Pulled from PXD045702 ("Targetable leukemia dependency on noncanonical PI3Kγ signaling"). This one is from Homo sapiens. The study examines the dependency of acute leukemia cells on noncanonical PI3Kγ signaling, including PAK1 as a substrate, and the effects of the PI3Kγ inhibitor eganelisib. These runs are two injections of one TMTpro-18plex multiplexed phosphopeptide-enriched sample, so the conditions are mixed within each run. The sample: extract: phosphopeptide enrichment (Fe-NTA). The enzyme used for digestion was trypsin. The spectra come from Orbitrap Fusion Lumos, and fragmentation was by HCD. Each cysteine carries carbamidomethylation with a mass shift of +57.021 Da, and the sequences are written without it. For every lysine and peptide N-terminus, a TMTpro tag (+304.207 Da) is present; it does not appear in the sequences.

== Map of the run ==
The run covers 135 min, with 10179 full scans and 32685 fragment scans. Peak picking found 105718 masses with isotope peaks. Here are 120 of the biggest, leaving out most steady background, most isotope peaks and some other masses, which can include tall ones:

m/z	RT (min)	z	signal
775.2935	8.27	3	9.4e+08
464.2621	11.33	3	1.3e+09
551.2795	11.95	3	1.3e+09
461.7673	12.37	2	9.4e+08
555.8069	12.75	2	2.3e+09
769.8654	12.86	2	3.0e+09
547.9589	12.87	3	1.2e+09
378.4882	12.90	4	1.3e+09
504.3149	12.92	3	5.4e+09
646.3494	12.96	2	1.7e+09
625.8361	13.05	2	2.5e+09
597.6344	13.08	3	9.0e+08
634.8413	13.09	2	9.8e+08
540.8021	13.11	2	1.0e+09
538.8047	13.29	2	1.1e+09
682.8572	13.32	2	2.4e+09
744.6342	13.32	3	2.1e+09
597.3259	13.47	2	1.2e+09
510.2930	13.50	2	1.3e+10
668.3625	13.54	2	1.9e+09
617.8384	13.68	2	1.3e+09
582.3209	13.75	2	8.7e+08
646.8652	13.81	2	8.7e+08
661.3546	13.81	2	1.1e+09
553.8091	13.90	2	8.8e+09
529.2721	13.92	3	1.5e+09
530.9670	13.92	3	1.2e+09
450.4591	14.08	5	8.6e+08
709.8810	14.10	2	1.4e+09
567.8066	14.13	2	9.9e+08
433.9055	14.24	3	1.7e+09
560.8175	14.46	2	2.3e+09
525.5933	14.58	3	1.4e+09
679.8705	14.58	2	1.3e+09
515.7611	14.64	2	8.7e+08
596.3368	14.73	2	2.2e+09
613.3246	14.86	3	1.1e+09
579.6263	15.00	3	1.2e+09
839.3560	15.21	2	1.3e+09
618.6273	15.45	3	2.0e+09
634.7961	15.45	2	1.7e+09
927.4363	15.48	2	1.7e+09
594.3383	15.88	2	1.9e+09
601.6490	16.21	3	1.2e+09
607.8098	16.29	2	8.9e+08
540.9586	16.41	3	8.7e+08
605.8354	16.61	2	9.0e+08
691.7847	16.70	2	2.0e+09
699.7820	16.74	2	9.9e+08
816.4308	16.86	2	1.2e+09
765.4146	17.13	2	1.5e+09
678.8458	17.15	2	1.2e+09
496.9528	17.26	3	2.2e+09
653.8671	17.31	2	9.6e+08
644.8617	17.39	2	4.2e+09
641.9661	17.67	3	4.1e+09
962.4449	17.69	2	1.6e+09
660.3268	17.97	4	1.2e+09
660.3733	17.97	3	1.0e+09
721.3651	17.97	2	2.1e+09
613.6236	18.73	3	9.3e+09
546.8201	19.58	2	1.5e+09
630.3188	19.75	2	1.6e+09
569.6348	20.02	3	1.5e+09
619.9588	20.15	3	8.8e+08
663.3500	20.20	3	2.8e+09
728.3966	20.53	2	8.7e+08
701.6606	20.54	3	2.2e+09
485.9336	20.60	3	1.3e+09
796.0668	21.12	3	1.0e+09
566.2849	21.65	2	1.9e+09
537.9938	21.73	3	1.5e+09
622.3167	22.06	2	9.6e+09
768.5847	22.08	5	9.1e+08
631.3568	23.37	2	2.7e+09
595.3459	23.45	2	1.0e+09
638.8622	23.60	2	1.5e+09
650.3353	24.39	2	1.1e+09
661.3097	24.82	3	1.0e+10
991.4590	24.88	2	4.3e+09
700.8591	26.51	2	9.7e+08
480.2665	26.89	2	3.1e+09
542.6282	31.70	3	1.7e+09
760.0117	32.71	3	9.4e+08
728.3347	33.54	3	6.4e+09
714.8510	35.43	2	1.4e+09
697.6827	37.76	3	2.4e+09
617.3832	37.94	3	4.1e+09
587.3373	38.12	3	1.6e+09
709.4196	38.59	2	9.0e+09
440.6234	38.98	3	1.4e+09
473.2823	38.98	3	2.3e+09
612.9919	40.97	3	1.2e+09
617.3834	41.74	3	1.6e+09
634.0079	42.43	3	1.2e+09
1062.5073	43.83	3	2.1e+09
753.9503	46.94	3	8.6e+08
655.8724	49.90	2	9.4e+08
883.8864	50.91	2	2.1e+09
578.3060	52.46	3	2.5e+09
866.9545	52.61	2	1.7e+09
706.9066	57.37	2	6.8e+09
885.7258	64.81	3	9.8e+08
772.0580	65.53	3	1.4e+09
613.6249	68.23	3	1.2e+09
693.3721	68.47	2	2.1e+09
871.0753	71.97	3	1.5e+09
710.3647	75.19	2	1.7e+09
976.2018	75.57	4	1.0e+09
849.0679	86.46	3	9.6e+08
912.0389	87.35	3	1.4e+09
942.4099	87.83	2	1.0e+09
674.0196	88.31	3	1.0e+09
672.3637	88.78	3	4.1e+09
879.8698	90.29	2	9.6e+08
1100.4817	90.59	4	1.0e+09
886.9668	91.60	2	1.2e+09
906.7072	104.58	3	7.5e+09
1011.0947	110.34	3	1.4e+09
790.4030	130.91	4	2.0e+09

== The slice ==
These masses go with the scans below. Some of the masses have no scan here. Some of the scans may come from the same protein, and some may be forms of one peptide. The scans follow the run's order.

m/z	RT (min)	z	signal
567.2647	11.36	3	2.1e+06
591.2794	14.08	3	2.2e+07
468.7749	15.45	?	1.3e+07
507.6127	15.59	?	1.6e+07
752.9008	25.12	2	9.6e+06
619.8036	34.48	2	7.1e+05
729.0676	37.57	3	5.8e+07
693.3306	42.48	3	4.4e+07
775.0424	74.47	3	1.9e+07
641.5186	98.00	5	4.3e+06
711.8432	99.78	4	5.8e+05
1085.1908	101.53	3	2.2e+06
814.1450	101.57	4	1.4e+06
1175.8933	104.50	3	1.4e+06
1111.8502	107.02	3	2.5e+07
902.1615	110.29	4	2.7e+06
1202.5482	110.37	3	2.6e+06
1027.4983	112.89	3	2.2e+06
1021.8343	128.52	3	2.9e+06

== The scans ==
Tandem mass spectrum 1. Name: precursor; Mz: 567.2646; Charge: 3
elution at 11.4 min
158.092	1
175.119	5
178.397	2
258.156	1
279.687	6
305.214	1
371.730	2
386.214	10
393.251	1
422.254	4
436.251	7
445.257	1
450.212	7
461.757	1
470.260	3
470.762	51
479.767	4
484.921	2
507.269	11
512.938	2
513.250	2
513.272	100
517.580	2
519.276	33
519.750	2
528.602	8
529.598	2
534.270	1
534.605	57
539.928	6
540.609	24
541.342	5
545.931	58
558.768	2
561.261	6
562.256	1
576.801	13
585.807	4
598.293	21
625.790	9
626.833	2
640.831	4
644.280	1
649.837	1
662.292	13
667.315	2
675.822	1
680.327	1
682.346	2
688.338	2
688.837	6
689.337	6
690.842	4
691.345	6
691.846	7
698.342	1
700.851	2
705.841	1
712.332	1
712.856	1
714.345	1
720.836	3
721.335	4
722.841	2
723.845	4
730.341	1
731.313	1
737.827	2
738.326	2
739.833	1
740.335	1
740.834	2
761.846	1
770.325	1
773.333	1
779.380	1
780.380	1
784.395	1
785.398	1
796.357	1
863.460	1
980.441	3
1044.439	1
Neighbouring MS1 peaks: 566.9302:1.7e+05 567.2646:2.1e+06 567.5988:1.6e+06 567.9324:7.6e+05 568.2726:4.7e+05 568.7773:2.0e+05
Possible identities:
* PRPSES[Phospho]PDQM[Oxidation]R, probability 99%
Explained peaks:
175.119  y1+
450.212  y3+
662.292  y5+
279.687  b2++
371.730  b4++
436.251  b5++
519.750  b6++
625.790  b8++
158.092  y1-NH3+
258.156  y2-CH4SO+
386.214  y3-CH4SO+
598.293  y5-CH4SO+
644.280  y5-H2O+
731.313  y6-H3PO4+
1044.439  y9-H3PO4+
541.342  b2-NH3+
470.762  b6-H3PO4++
576.801  b8-H3PO4++
640.831  b9-H3PO4++
714.345  b10-H3PO4++
534.605  precursor-H3PO4+++
545.931  precursor-CH4SO+++
561.261  precursor-H2O+++
305.214  tag ion

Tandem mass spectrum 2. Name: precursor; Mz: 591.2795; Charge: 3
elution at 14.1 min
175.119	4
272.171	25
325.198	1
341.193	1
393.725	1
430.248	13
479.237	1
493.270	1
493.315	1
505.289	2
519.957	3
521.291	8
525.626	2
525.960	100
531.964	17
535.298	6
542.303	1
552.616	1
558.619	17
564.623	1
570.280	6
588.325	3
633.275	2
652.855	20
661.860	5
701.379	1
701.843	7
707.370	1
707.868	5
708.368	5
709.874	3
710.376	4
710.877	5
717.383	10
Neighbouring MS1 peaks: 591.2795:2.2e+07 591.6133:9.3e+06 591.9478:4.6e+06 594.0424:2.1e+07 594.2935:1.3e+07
Possible identities:
* SAGAGS[Phospho]PARPPS[Phospho]PR, probability 80%
* S[Phospho]AGAGSPARPPS[Phospho]PR, probability 10%
These differ only in where the modification sits.
Explained peaks for the first candidate:
175.119  y1+
272.171  y2+
633.275  y5+
479.237  y8++
570.280  b9++
341.193  y3-H3PO4+
535.298  y5-H3PO4+
430.248  y8-H3PO4++
717.383  b6-H3PO4+
521.291  b9-H3PO4++
701.843  b12-H3PO4++
558.619  precursor-H3PO4+++
325.198  internal PAR

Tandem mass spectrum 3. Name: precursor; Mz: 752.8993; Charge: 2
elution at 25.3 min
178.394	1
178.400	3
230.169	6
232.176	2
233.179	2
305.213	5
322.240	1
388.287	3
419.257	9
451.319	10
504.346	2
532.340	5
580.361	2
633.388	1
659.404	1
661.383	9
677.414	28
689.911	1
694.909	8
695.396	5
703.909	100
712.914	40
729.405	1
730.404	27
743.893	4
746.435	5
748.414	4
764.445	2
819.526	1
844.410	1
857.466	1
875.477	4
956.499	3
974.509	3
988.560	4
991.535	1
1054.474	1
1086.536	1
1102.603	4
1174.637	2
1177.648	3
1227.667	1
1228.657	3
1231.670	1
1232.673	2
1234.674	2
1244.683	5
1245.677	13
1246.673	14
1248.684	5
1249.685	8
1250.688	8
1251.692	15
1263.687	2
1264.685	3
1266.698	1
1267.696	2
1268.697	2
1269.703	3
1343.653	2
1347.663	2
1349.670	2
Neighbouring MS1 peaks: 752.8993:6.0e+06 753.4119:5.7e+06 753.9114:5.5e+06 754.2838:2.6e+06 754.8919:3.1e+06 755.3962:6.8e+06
Possible identities:
* NLES[Phospho]PEK, probability 99%
Explained peaks:
451.319  y1+
580.361  y2+
677.414  y3+
844.410  y4+
1086.536  y6+
419.257  b1+
532.340  b2+
661.383  b3+
1054.474  b6+
659.404  y3-H2O+
746.435  y4-H3PO4+
875.477  y5-H3PO4+
988.560  y6-H3PO4+
730.404  b4-H3PO4+
956.499  b6-H3PO4+
504.346  a2+
633.388  a3+
703.909  precursor-H3PO4++
743.893  precursor-H2O++
305.213  tag ion

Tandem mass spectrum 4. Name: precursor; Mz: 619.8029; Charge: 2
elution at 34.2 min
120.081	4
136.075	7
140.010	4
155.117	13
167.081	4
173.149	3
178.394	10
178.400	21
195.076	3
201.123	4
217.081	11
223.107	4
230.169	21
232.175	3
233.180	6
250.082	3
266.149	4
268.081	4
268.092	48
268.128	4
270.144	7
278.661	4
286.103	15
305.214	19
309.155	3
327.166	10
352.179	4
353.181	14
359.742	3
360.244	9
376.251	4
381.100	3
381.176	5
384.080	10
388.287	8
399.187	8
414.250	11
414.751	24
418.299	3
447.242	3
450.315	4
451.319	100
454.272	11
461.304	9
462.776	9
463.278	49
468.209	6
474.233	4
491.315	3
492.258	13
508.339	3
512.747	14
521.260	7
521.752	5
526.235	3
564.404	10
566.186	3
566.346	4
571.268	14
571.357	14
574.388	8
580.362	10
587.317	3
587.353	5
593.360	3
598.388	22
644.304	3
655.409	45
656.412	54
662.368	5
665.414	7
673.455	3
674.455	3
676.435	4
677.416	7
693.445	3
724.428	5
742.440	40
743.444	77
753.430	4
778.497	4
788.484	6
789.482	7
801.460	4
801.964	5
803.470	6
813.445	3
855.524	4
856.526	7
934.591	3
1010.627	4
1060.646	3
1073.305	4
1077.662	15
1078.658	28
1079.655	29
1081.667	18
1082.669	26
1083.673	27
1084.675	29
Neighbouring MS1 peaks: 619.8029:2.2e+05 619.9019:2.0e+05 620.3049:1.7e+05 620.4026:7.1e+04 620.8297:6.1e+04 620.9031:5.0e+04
Possible identities: unassigned

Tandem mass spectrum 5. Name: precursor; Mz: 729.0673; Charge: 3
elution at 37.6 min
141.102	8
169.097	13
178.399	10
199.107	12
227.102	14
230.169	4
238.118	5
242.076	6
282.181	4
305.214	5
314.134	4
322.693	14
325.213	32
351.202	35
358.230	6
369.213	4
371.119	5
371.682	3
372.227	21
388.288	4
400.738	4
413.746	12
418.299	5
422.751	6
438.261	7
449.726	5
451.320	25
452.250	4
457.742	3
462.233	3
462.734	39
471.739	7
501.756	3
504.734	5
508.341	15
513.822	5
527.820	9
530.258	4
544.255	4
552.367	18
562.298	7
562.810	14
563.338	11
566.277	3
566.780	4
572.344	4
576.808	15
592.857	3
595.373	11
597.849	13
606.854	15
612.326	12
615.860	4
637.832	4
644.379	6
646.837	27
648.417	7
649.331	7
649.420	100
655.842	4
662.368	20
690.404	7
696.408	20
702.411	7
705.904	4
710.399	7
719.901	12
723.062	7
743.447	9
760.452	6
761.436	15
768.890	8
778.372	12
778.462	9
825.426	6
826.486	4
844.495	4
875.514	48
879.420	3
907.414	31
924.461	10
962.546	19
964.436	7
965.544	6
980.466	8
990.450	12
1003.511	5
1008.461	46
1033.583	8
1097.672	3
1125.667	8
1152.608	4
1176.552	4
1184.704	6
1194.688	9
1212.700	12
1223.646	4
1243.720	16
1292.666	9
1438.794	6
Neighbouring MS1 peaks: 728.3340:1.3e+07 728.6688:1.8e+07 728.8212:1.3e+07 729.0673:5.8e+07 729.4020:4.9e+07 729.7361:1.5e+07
Possible identities:
* RNS[Phospho]VTPLASPEPTK, probability 99%
Explained peaks:
451.320  y1+
552.367  y2+
649.420  y3+
325.213  y3++
778.462  y4+
875.514  y5+
438.261  y5++
962.546  y6+
1033.583  y7+
1243.720  y9+
371.682  b3++
471.739  b5++
1152.608  b7+
576.808  b7++
1223.646  b8+
612.326  b8++
655.842  b9++
768.890  b11++
760.452  y4-H2O+
761.436  y4-NH3+
644.379  b3-H3PO4+
322.693  b3-H3PO4++
743.447  b4-H3PO4+
372.227  b4-H3PO4++
844.495  b5-H3PO4+
924.461  b5-H2O+
422.751  b5-H3PO4++
462.734  b5-H2O++
527.820  b7-H3PO4++
1125.667  b8-H3PO4+
563.338  b8-H3PO4++
1212.700  b9-H3PO4+
1292.666  b9-H2O+
606.854  b9-H3PO4++
646.837  b9-H2O++
1438.794  b11-H3PO4+
719.901  b11-H3PO4++
696.408  precursor-H3PO4+++
723.062  precursor-H2O+++
199.107  internal TP
227.102  internal PE
282.181  internal PLA
314.134  internal SPE
369.213  internal PLAS
305.214  tag ion

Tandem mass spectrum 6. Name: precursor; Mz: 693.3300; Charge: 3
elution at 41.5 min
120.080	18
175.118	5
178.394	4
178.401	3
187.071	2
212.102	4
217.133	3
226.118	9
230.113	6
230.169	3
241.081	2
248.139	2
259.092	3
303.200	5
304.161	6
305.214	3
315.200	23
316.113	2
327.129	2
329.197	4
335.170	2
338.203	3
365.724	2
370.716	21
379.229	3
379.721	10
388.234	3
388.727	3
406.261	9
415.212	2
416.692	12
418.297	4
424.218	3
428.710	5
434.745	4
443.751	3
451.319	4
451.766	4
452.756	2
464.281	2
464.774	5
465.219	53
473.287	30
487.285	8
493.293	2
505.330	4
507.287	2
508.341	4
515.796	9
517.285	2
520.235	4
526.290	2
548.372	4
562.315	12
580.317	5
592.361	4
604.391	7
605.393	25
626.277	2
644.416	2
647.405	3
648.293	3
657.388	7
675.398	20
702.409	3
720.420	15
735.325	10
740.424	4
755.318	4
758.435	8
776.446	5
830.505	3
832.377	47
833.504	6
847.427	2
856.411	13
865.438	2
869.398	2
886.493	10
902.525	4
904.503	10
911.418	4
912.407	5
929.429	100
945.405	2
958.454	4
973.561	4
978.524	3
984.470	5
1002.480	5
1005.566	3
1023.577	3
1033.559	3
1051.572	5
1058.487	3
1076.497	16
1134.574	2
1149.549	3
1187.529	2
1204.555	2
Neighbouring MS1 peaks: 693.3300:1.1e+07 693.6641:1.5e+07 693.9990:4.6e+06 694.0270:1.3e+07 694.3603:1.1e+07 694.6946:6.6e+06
Possible identities:
* TSS[Phospho]LTQFPPSQSEER, probability 95%
Explained peaks:
175.118  y1+
304.161  y2+
520.235  y4+
648.293  y5+
735.325  y6+
832.377  y7+
416.692  y7++
929.429  y8+
465.219  y8++
1076.497  y9+
1204.555  y10+
406.261  b1+
493.293  b2+
1002.480  b6+
1149.549  b7+
911.418  y8-H2O+
912.407  y8-NH3+
1058.487  y9-H2O+
1187.529  y10-NH3+
562.315  b3-H3PO4+
675.398  b4-H3PO4+
776.446  b5-H3PO4+
856.411  b5-H2O+
904.503  b6-H3PO4+
984.470  b6-H2O+
1051.572  b7-H3PO4+
212.102  internal TQ-H2O
230.113  internal TQ
241.081  internal EE-H2O
259.092  internal EE
626.277  internal PPSQSE
120.080  immonium F
305.214  tag ion

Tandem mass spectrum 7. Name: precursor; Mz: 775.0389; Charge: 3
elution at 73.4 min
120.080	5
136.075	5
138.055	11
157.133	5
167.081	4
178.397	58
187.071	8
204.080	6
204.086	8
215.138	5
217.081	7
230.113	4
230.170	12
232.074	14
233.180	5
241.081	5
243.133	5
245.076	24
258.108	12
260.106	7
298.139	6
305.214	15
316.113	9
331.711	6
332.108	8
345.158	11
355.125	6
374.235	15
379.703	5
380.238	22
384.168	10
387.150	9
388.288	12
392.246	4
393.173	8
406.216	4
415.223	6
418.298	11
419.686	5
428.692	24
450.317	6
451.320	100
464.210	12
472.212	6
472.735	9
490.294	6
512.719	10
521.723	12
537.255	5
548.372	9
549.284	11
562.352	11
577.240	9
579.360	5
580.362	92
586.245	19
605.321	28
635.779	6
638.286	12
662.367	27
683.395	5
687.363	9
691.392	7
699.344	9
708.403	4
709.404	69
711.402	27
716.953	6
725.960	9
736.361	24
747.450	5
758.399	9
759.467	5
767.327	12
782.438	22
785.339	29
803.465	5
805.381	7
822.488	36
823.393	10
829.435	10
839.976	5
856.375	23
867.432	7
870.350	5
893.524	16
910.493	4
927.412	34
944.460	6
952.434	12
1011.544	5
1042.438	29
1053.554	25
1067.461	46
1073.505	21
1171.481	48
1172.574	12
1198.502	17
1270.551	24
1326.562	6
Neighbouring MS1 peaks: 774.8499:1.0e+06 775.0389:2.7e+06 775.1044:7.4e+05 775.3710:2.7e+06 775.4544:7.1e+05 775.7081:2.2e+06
Possible identities:
* S[Phospho]PSEAADEVCALEEK, probability 99%
Explained peaks:
451.320  y1+
580.362  y2+
709.404  y3+
822.488  y4+
893.524  y5+
1053.554  y6+
472.212  b1+
785.339  b4+
856.375  b5+
927.412  b6+
1042.438  b7+
1171.481  b8+
1270.551  b9+
562.352  y2-H2O+
691.392  y3-H2O+
638.286  b3-H2O+
687.363  b4-H3PO4+
767.327  b4-H2O+
758.399  b5-H3PO4+
829.435  b6-H3PO4+
944.460  b7-H3PO4+
1073.505  b8-H3PO4+
1172.574  b9-H3PO4+
187.071  internal AD
204.080  internal CA-CO
215.138  internal LE-CO
217.081  internal SE
232.074  internal CA
243.133  internal LE
245.076  internal DE
258.108  internal AAD
260.106  internal VC
316.113  internal ADE
345.158  internal CAL
387.150  internal EAAD
305.214  tag ion

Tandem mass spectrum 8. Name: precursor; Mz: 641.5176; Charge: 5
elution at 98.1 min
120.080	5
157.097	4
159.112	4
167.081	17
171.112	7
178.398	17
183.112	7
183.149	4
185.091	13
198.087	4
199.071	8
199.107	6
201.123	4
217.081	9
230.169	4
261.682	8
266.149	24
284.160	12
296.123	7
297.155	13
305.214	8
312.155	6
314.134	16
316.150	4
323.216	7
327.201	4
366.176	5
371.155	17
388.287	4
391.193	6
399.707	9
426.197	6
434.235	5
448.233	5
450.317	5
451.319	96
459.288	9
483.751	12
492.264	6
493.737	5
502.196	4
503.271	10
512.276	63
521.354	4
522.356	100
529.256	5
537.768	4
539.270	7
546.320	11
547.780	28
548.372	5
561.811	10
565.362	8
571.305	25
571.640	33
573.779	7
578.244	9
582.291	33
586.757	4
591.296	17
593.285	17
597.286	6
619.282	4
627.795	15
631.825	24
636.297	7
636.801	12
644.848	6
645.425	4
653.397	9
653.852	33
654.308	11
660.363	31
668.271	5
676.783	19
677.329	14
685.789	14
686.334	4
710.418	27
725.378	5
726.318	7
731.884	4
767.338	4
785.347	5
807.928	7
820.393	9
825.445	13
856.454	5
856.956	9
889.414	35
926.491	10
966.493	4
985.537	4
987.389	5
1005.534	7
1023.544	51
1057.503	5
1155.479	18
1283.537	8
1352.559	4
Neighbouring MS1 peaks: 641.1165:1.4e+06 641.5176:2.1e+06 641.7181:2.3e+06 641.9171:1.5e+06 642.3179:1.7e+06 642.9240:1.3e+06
Possible identities: no confident match

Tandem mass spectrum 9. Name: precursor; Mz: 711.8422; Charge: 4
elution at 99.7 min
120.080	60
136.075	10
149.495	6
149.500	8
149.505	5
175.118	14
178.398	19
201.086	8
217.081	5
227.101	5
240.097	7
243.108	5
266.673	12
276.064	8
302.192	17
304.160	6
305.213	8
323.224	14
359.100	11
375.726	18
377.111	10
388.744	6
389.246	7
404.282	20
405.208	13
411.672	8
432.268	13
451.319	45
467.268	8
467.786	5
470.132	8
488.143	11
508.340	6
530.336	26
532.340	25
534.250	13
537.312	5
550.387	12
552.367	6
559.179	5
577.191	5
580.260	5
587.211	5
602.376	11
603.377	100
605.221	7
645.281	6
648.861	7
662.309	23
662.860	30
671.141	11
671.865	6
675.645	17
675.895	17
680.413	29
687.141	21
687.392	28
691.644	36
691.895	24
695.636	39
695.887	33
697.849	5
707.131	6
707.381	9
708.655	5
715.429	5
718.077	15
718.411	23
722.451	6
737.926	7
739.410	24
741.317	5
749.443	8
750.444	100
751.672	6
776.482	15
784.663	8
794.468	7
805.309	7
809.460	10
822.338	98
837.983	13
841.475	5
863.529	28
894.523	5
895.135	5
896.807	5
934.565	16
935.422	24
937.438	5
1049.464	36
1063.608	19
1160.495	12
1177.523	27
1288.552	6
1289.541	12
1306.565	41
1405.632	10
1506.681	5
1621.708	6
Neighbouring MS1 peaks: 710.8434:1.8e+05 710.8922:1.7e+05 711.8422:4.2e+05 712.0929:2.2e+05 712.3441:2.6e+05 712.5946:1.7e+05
Possible identities:
* VQAFLAECDTVEQNICQETER, probability 99%
Explained peaks:
175.118  y1+
304.160  y2+
405.208  y3+
534.250  y4+
662.309  y5+
822.338  y6+
411.672  y6++
935.422  y7+
1049.464  y8+
1177.523  y9+
1306.565  y10+
1405.632  y11+
1506.681  y12+
1621.708  y13+
404.282  b1+
532.340  b2+
603.377  b3+
750.444  b4+
863.529  b5+
934.565  b6+
1063.608  b7+
645.281  y5-NH3+
805.309  y6-NH3+
1160.495  y9-NH3+
580.260  y9-H2O++
1288.552  y10-H2O+
1289.541  y10-NH3+
722.451  a4+
201.086  internal AE
217.081  internal DT
243.108  internal QN
276.064  internal CD
359.100  internal CDT-H2O
377.111  internal CDT
120.080  immonium F
305.213  tag ion

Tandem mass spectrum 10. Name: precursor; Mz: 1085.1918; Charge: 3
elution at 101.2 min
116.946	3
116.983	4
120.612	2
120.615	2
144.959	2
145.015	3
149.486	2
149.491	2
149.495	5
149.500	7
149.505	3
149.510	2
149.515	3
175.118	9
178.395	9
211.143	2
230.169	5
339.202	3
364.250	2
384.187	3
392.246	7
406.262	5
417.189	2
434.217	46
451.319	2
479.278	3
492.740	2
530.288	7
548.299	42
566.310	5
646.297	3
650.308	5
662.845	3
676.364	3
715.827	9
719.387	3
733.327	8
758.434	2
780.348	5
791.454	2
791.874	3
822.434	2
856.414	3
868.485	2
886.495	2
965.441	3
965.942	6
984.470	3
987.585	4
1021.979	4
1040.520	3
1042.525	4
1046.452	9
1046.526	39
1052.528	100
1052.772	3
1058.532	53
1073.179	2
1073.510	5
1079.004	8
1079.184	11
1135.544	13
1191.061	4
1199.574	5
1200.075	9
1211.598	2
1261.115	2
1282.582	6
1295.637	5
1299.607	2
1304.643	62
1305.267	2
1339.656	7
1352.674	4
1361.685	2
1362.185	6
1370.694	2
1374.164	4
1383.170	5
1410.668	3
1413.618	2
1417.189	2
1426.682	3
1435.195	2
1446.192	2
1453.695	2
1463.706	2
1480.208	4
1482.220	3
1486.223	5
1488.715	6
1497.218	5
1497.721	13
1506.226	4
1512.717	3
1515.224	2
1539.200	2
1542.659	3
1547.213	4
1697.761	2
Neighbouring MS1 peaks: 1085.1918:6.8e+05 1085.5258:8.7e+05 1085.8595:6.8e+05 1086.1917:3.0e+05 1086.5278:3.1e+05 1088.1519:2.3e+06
Possible identities:
* SSS[Phospho]PLQLNLLQEEMPRPSESPDQMR, probability 99%
Explained peaks:
175.118  y1+
434.217  y3+
646.297  y5+
733.327  y6+
1046.452  y9+
1299.607  y11+
650.308  y11++
715.827  y12++
780.348  y13++
965.441  y16++
1021.979  y17++
1079.004  y18++
1135.544  y19++
1199.574  y20++
392.246  b1+
479.278  b2+
856.414  b5+
984.470  b6+
1211.598  b8+
1261.115  b19++
1304.643  b20++
1410.668  b22++
417.189  y3-NH3+
1282.582  y11-NH3+
1413.618  y12-NH3+
1542.659  y13-NH3+
1191.061  y20-NH3++
548.299  b3-H3PO4+
758.434  b5-H3PO4+
886.495  b6-H3PO4+
1295.637  b20-H2O++
1361.685  b22-H3PO4++
364.250  a1+
1052.528  precursor-H3PO4+++
1079.184  precursor-H2O+++
211.143  internal PL
339.202  internal PLQ
965.942  y16++ 13C
1200.075  y20++ 13C
1362.185  b22-H3PO4++ 13C

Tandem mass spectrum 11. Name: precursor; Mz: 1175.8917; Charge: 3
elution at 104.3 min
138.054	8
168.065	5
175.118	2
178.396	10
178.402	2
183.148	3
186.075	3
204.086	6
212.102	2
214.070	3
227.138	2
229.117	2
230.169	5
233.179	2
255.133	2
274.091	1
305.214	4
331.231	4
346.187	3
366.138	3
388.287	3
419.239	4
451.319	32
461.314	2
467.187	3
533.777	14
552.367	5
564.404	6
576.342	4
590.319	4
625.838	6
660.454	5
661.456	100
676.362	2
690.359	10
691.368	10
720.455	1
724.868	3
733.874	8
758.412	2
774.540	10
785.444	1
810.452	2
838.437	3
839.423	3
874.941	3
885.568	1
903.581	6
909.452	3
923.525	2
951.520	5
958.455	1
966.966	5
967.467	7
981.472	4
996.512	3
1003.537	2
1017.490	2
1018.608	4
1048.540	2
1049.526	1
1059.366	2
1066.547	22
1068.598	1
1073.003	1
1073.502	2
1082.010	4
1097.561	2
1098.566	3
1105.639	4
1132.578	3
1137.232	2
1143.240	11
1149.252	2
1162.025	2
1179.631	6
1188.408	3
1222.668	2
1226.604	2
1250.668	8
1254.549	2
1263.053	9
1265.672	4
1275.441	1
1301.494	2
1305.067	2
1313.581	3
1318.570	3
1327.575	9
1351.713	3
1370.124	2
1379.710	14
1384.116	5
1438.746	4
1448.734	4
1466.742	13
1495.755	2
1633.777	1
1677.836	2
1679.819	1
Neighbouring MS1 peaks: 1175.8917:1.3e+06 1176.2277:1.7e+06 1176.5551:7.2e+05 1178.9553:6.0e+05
Possible identities:
* RDDFLDLAESPNAS[Phospho]DTECSDEIPLK, probability 99%
Explained peaks:
451.319  y1+
564.404  y2+
661.456  y3+
331.231  y3++
774.540  y4+
903.581  y5+
1018.608  y6+
1105.639  y7+
1265.672  y8+
1495.755  y10+
461.314  b1+
576.342  b2+
691.368  b3+
346.187  b3++
838.437  b4+
951.520  b5+
1066.547  b6+
533.777  b6++
1179.631  b7+
590.319  b7++
1250.668  b8+
625.838  b8++
1379.710  b9+
690.359  b9++
1466.742  b10+
733.874  b10++
1677.836  b12+
839.423  b12++
874.941  b13++
885.568  y5-H2O+
1679.819  y12-H3PO4+
981.472  y15-H3PO4++
1048.540  b6-H2O+
1049.526  b6-NH3+
1448.734  b10-H2O+
724.868  b10-H2O++
909.452  b14-H3PO4++
966.966  b15-H3PO4++
1017.490  b16-H3PO4++
1082.010  b17-H3PO4++
1162.025  b18-H3PO4++
1263.053  b20-H3PO4++
1327.575  b21-H3PO4++
1384.116  b22-H3PO4++
923.525  a5+
1222.668  a8+
1351.713  a9+
1438.746  a10+
1143.240  precursor-H3PO4+++
212.102  internal PN
229.117  internal LD
305.214  tag ion
967.467  b15-H3PO4++ 13C

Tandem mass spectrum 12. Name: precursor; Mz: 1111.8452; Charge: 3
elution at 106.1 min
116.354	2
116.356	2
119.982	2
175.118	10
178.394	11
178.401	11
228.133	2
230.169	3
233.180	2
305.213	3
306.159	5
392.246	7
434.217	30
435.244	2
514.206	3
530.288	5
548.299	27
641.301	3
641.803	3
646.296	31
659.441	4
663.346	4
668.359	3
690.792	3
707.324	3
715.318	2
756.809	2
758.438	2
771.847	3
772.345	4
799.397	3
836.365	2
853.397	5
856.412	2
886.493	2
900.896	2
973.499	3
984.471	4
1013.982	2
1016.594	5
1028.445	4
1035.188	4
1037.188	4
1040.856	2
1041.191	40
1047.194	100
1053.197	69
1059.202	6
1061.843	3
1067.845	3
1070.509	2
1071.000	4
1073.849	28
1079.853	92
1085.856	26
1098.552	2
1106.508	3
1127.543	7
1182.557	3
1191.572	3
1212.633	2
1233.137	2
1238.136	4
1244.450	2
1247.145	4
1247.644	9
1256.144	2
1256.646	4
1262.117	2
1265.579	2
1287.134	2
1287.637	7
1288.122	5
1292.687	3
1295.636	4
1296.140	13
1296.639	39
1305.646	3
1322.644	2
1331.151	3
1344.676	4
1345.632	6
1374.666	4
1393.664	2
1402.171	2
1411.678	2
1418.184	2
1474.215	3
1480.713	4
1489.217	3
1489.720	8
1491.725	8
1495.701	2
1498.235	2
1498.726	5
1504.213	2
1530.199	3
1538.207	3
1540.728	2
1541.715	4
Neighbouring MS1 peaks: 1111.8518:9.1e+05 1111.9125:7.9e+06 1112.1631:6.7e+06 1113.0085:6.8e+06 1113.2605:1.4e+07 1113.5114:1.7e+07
Compared with scan 10, this peptide measures about 79.96 Da heavier. The peaks in common include scan 10's b1+, b5+, b6+, y1+, y3+ and y5+.
Possible identities:
* SSS[Phospho]PLQLNLLQEEMPRPSES[Phospho]PDQMR, probability 75%
* SS[Phospho]SPLQLNLLQEEMPRPSES[Phospho]PDQMR, probability 10%
* something unlisted, probability 15%
These differ only in where the modification sits.
Explained peaks for the first candidate:
175.118  y1+
306.159  y2+
434.217  y3+
646.296  y5+
392.246  b1+
856.412  b5+
984.471  b6+
715.318  y6-H3PO4+
1028.445  y9-H3PO4+
641.301  y11-H3PO4++
548.299  b3-H3PO4+
758.438  b5-H3PO4+
886.493  b6-H3PO4+
1295.636  b20-H3PO4++
305.213  tag ion
641.803  y11-H3PO4++ 13C

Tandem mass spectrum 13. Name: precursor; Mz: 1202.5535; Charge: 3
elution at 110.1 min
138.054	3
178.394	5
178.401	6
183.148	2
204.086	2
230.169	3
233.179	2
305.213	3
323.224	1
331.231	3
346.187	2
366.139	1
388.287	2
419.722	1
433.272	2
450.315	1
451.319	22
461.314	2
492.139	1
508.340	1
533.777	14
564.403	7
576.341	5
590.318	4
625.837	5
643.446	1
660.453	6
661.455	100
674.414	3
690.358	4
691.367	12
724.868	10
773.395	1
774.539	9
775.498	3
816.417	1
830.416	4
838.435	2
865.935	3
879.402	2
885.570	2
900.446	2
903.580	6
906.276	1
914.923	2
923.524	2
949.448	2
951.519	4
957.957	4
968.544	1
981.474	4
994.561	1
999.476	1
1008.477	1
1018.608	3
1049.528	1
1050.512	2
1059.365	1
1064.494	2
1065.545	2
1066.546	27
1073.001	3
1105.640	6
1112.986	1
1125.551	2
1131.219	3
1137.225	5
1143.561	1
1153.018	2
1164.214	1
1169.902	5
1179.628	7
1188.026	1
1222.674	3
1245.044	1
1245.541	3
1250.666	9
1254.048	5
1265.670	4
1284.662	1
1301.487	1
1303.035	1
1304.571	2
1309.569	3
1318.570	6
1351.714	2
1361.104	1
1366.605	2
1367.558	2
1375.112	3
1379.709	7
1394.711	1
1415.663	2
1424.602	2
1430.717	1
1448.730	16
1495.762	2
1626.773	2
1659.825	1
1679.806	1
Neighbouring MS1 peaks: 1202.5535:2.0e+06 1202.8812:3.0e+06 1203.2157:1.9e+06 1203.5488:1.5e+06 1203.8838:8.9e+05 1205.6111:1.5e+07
Against scan 11, the neutral mass is about 79.99 Da heavier. Recurring here: scan 11's y3+, y3++, y4+, y5+, y6+, y7+, y8+ and y10+. Moved by the same mass, divided by the ion's charge: that scan's b12++ to 879.402, b13++ to 914.923.
Possible identities:
* RDDFLDLAES[Phospho]PNAS[Phospho]DTECSDEIPLK, probability 85%
* something unlisted, probability 15%
Explained peaks:
451.319  y1+
564.403  y2+
661.455  y3+
331.231  y3++
774.539  y4+
903.580  y5+
1018.608  y6+
1105.640  y7+
1265.670  y8+
1394.711  y9+
1495.762  y10+
461.314  b1+
576.341  b2+
691.367  b3+
346.187  b3++
838.435  b4+
419.722  b4++
951.519  b5+
1066.546  b6+
533.777  b6++
1179.628  b7+
590.318  b7++
1250.666  b8+
625.837  b8++
1379.709  b9+
690.358  b9++
879.402  b12++
914.923  b13++
643.446  y3-H2O+
885.570  y5-H2O+
1679.806  y12-H3PO4+
981.474  y15-H3PO4++
1049.528  b6-NH3+
1448.730  b10-H3PO4+
724.868  b10-H3PO4++
773.395  b11-H3PO4++
1659.825  b12-H3PO4+
830.416  b12-H3PO4++
865.935  b13-H3PO4++
1303.035  b20-H3PO4++
1367.558  b21-H3PO4++
923.524  a5+
1222.674  a8+
1351.714  a9+
492.139  internal ECSD
305.213  tag ion

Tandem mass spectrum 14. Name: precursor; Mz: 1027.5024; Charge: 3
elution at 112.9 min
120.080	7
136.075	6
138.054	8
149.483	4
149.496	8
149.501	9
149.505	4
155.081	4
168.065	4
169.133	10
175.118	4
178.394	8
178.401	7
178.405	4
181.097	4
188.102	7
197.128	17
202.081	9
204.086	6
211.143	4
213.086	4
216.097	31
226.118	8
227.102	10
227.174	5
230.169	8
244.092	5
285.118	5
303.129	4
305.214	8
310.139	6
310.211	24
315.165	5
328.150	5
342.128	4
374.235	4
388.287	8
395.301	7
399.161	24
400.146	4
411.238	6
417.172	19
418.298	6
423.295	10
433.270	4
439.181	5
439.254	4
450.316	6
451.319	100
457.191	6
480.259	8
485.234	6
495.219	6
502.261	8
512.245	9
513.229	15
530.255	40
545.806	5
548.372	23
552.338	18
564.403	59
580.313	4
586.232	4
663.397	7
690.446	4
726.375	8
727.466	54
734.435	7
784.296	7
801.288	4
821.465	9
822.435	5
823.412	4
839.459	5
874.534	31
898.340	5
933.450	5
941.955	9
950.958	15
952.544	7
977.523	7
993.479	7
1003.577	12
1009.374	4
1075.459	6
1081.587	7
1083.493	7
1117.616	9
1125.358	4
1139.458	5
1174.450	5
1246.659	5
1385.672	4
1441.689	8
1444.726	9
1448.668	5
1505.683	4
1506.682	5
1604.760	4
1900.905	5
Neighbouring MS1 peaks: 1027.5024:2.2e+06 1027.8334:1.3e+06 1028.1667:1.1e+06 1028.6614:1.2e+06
Possible identities:
* SSLAASS[Phospho]SLSSIVGPLVEM[Oxidation]NTGEAESR selected as M+1, probability 50%
* SSLAASSS[Phospho]LSSIVGPLVEM[Oxidation]NTGEAESR selected as M+1, probability 30%
* something unlisted, probability 20%
These differ only in where the modification sits.
Explained peaks for the first candidate:
175.118  y1+
1139.458  y10+
1448.668  y13+
1505.683  y14+
1604.760  y15+
663.397  b4+
734.435  b5+
821.465  b6+
1075.459  y10-CH4SO+
1441.689  y14-CH4SO+
977.523  b8-H3PO4+
305.214  tag ion
1506.682  y14+ 13C

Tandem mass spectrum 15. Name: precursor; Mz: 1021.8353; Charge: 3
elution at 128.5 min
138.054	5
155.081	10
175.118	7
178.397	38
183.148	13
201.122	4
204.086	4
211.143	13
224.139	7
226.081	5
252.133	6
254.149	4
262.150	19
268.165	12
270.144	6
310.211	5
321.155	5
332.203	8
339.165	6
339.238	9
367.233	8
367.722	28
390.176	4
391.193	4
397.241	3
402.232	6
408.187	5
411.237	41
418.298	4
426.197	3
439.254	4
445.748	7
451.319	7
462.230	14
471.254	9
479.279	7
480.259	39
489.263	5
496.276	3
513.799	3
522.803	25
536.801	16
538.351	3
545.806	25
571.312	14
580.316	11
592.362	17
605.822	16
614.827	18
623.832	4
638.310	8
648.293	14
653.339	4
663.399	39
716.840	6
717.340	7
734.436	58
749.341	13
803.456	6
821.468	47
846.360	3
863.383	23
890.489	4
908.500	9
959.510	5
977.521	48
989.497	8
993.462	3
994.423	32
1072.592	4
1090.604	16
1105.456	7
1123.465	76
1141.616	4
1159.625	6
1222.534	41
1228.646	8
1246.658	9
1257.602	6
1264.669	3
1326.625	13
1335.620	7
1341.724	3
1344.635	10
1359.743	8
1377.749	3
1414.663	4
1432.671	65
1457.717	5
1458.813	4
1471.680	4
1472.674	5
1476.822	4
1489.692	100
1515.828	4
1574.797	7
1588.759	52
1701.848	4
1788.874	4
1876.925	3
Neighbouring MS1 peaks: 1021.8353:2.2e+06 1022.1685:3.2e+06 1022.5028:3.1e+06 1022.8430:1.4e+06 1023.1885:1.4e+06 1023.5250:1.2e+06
Possible identities:
* SSLAASSS[Phospho]LSSIVGPLVEMNTGEAESR, probability 90%
* SSLAASS[Phospho]SLSSIVGPLVEMNTGEAESR, probability 10%
These differ only in where the modification sits.
Explained peaks for the first candidate:
175.118  y1+
262.150  y2+
391.193  y3+
462.230  y4+
648.293  y6+
749.341  y7+
863.383  y8+
994.423  y9+
1123.465  y10+
1222.534  y11+
1335.620  y12+
1432.671  y13+
716.840  y13++
1489.692  y14+
1588.759  y15+
1701.848  y16+
1788.874  y17+
479.279  b2+
592.362  b3+
663.399  b4+
734.436  b5+
821.468  b6+
908.500  b7+
1574.797  b13+
846.360  y8-NH3+
1105.456  y10-H2O+
1414.663  y13-H2O+
1471.680  y14-H2O+
1472.674  y14-NH3+
803.456  b6-H2O+
890.489  b7-H2O+
977.521  b8-H3PO4+
1090.604  b9-H3PO4+
1257.602  b10-H2O+
1264.669  b11-H3PO4+
1344.635  b11-H2O+
1377.749  b12-H3PO4+
1457.717  b12-H2O+
1476.822  b13-H3PO4+
155.081  internal GP
183.148  internal PL-CO
201.122  internal SL
211.143  internal PL
254.149  internal VGP
268.165  internal GPL
310.211  internal PLV
367.233  internal IVGP
439.254  internal PLVE
717.340  y13++ 13C

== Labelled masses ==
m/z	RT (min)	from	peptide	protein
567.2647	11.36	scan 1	PRPSES[Phospho]PDQM[Oxidation]R	PER3
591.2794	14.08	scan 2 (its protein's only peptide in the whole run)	SAGAGS[Phospho]PARPPS[Phospho]PR (site uncertain)	LSM11 (rests on one peptide)
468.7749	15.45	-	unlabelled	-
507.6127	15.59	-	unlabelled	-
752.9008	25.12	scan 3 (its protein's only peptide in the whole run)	NLES[Phospho]PEK	CHML (rests on one peptide)
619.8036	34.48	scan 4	unlabelled	-
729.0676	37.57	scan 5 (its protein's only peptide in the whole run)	RNS[Phospho]VTPLASPEPTK	PFKFB3 (rests on one peptide)
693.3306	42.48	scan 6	TSS[Phospho]LTQFPPSQSEER	RANBP3
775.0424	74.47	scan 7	S[Phospho]PSEAADEVCALEEK	RANBP3
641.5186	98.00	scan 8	unlabelled	-
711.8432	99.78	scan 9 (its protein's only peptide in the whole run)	VQAFLAECDTVEQNICQETER	BAG1 (rests on one peptide)
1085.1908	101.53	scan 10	SSS[Phospho]PLQLNLLQEEMPRPSESPDQMR	PER3
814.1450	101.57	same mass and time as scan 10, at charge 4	SSS[Phospho]PLQLNLLQEEMPRPSESPDQMR	PER3
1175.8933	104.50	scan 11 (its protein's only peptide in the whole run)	RDDFLDLAESPNAS[Phospho]DTECSDEIPLK	GRAMD4 (rests on one peptide)
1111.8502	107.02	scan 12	SSS[Phospho]PLQLNLLQEEMPRPSES[Phospho]PDQMR (site uncertain)	PER3
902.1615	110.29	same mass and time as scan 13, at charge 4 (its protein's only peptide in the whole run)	RDDFLDLAES[Phospho]PNAS[Phospho]DTECSDEIPLK	GRAMD4 (rests on one peptide)
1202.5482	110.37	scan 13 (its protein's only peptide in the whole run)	RDDFLDLAES[Phospho]PNAS[Phospho]DTECSDEIPLK	GRAMD4 (rests on one peptide)
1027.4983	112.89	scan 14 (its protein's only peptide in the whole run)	SSLAASS[Phospho]SLSSIVGPLVEM[Oxidation]NTGEAESR selected as M+1 (uncertain)	MKRN1, if the peptide is right (rests on one peptide)
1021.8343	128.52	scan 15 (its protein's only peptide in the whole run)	SSLAASSS[Phospho]LSSIVGPLVEMNTGEAESR (site uncertain)	MKRN1 (rests on one peptide)

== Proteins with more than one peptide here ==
- Scans 1, 10 and 12: 2 peptides of Period circadian protein homolog 3 (PER3, P56645). These scans cover residues 921-945 of its 1201 residues.
- Scans 6 and 7: 2 peptides of Ran-binding protein 3 (RANBP3, Q9H6Z4). These scans cover residues 124-138 and 219-233 of its 567 residues.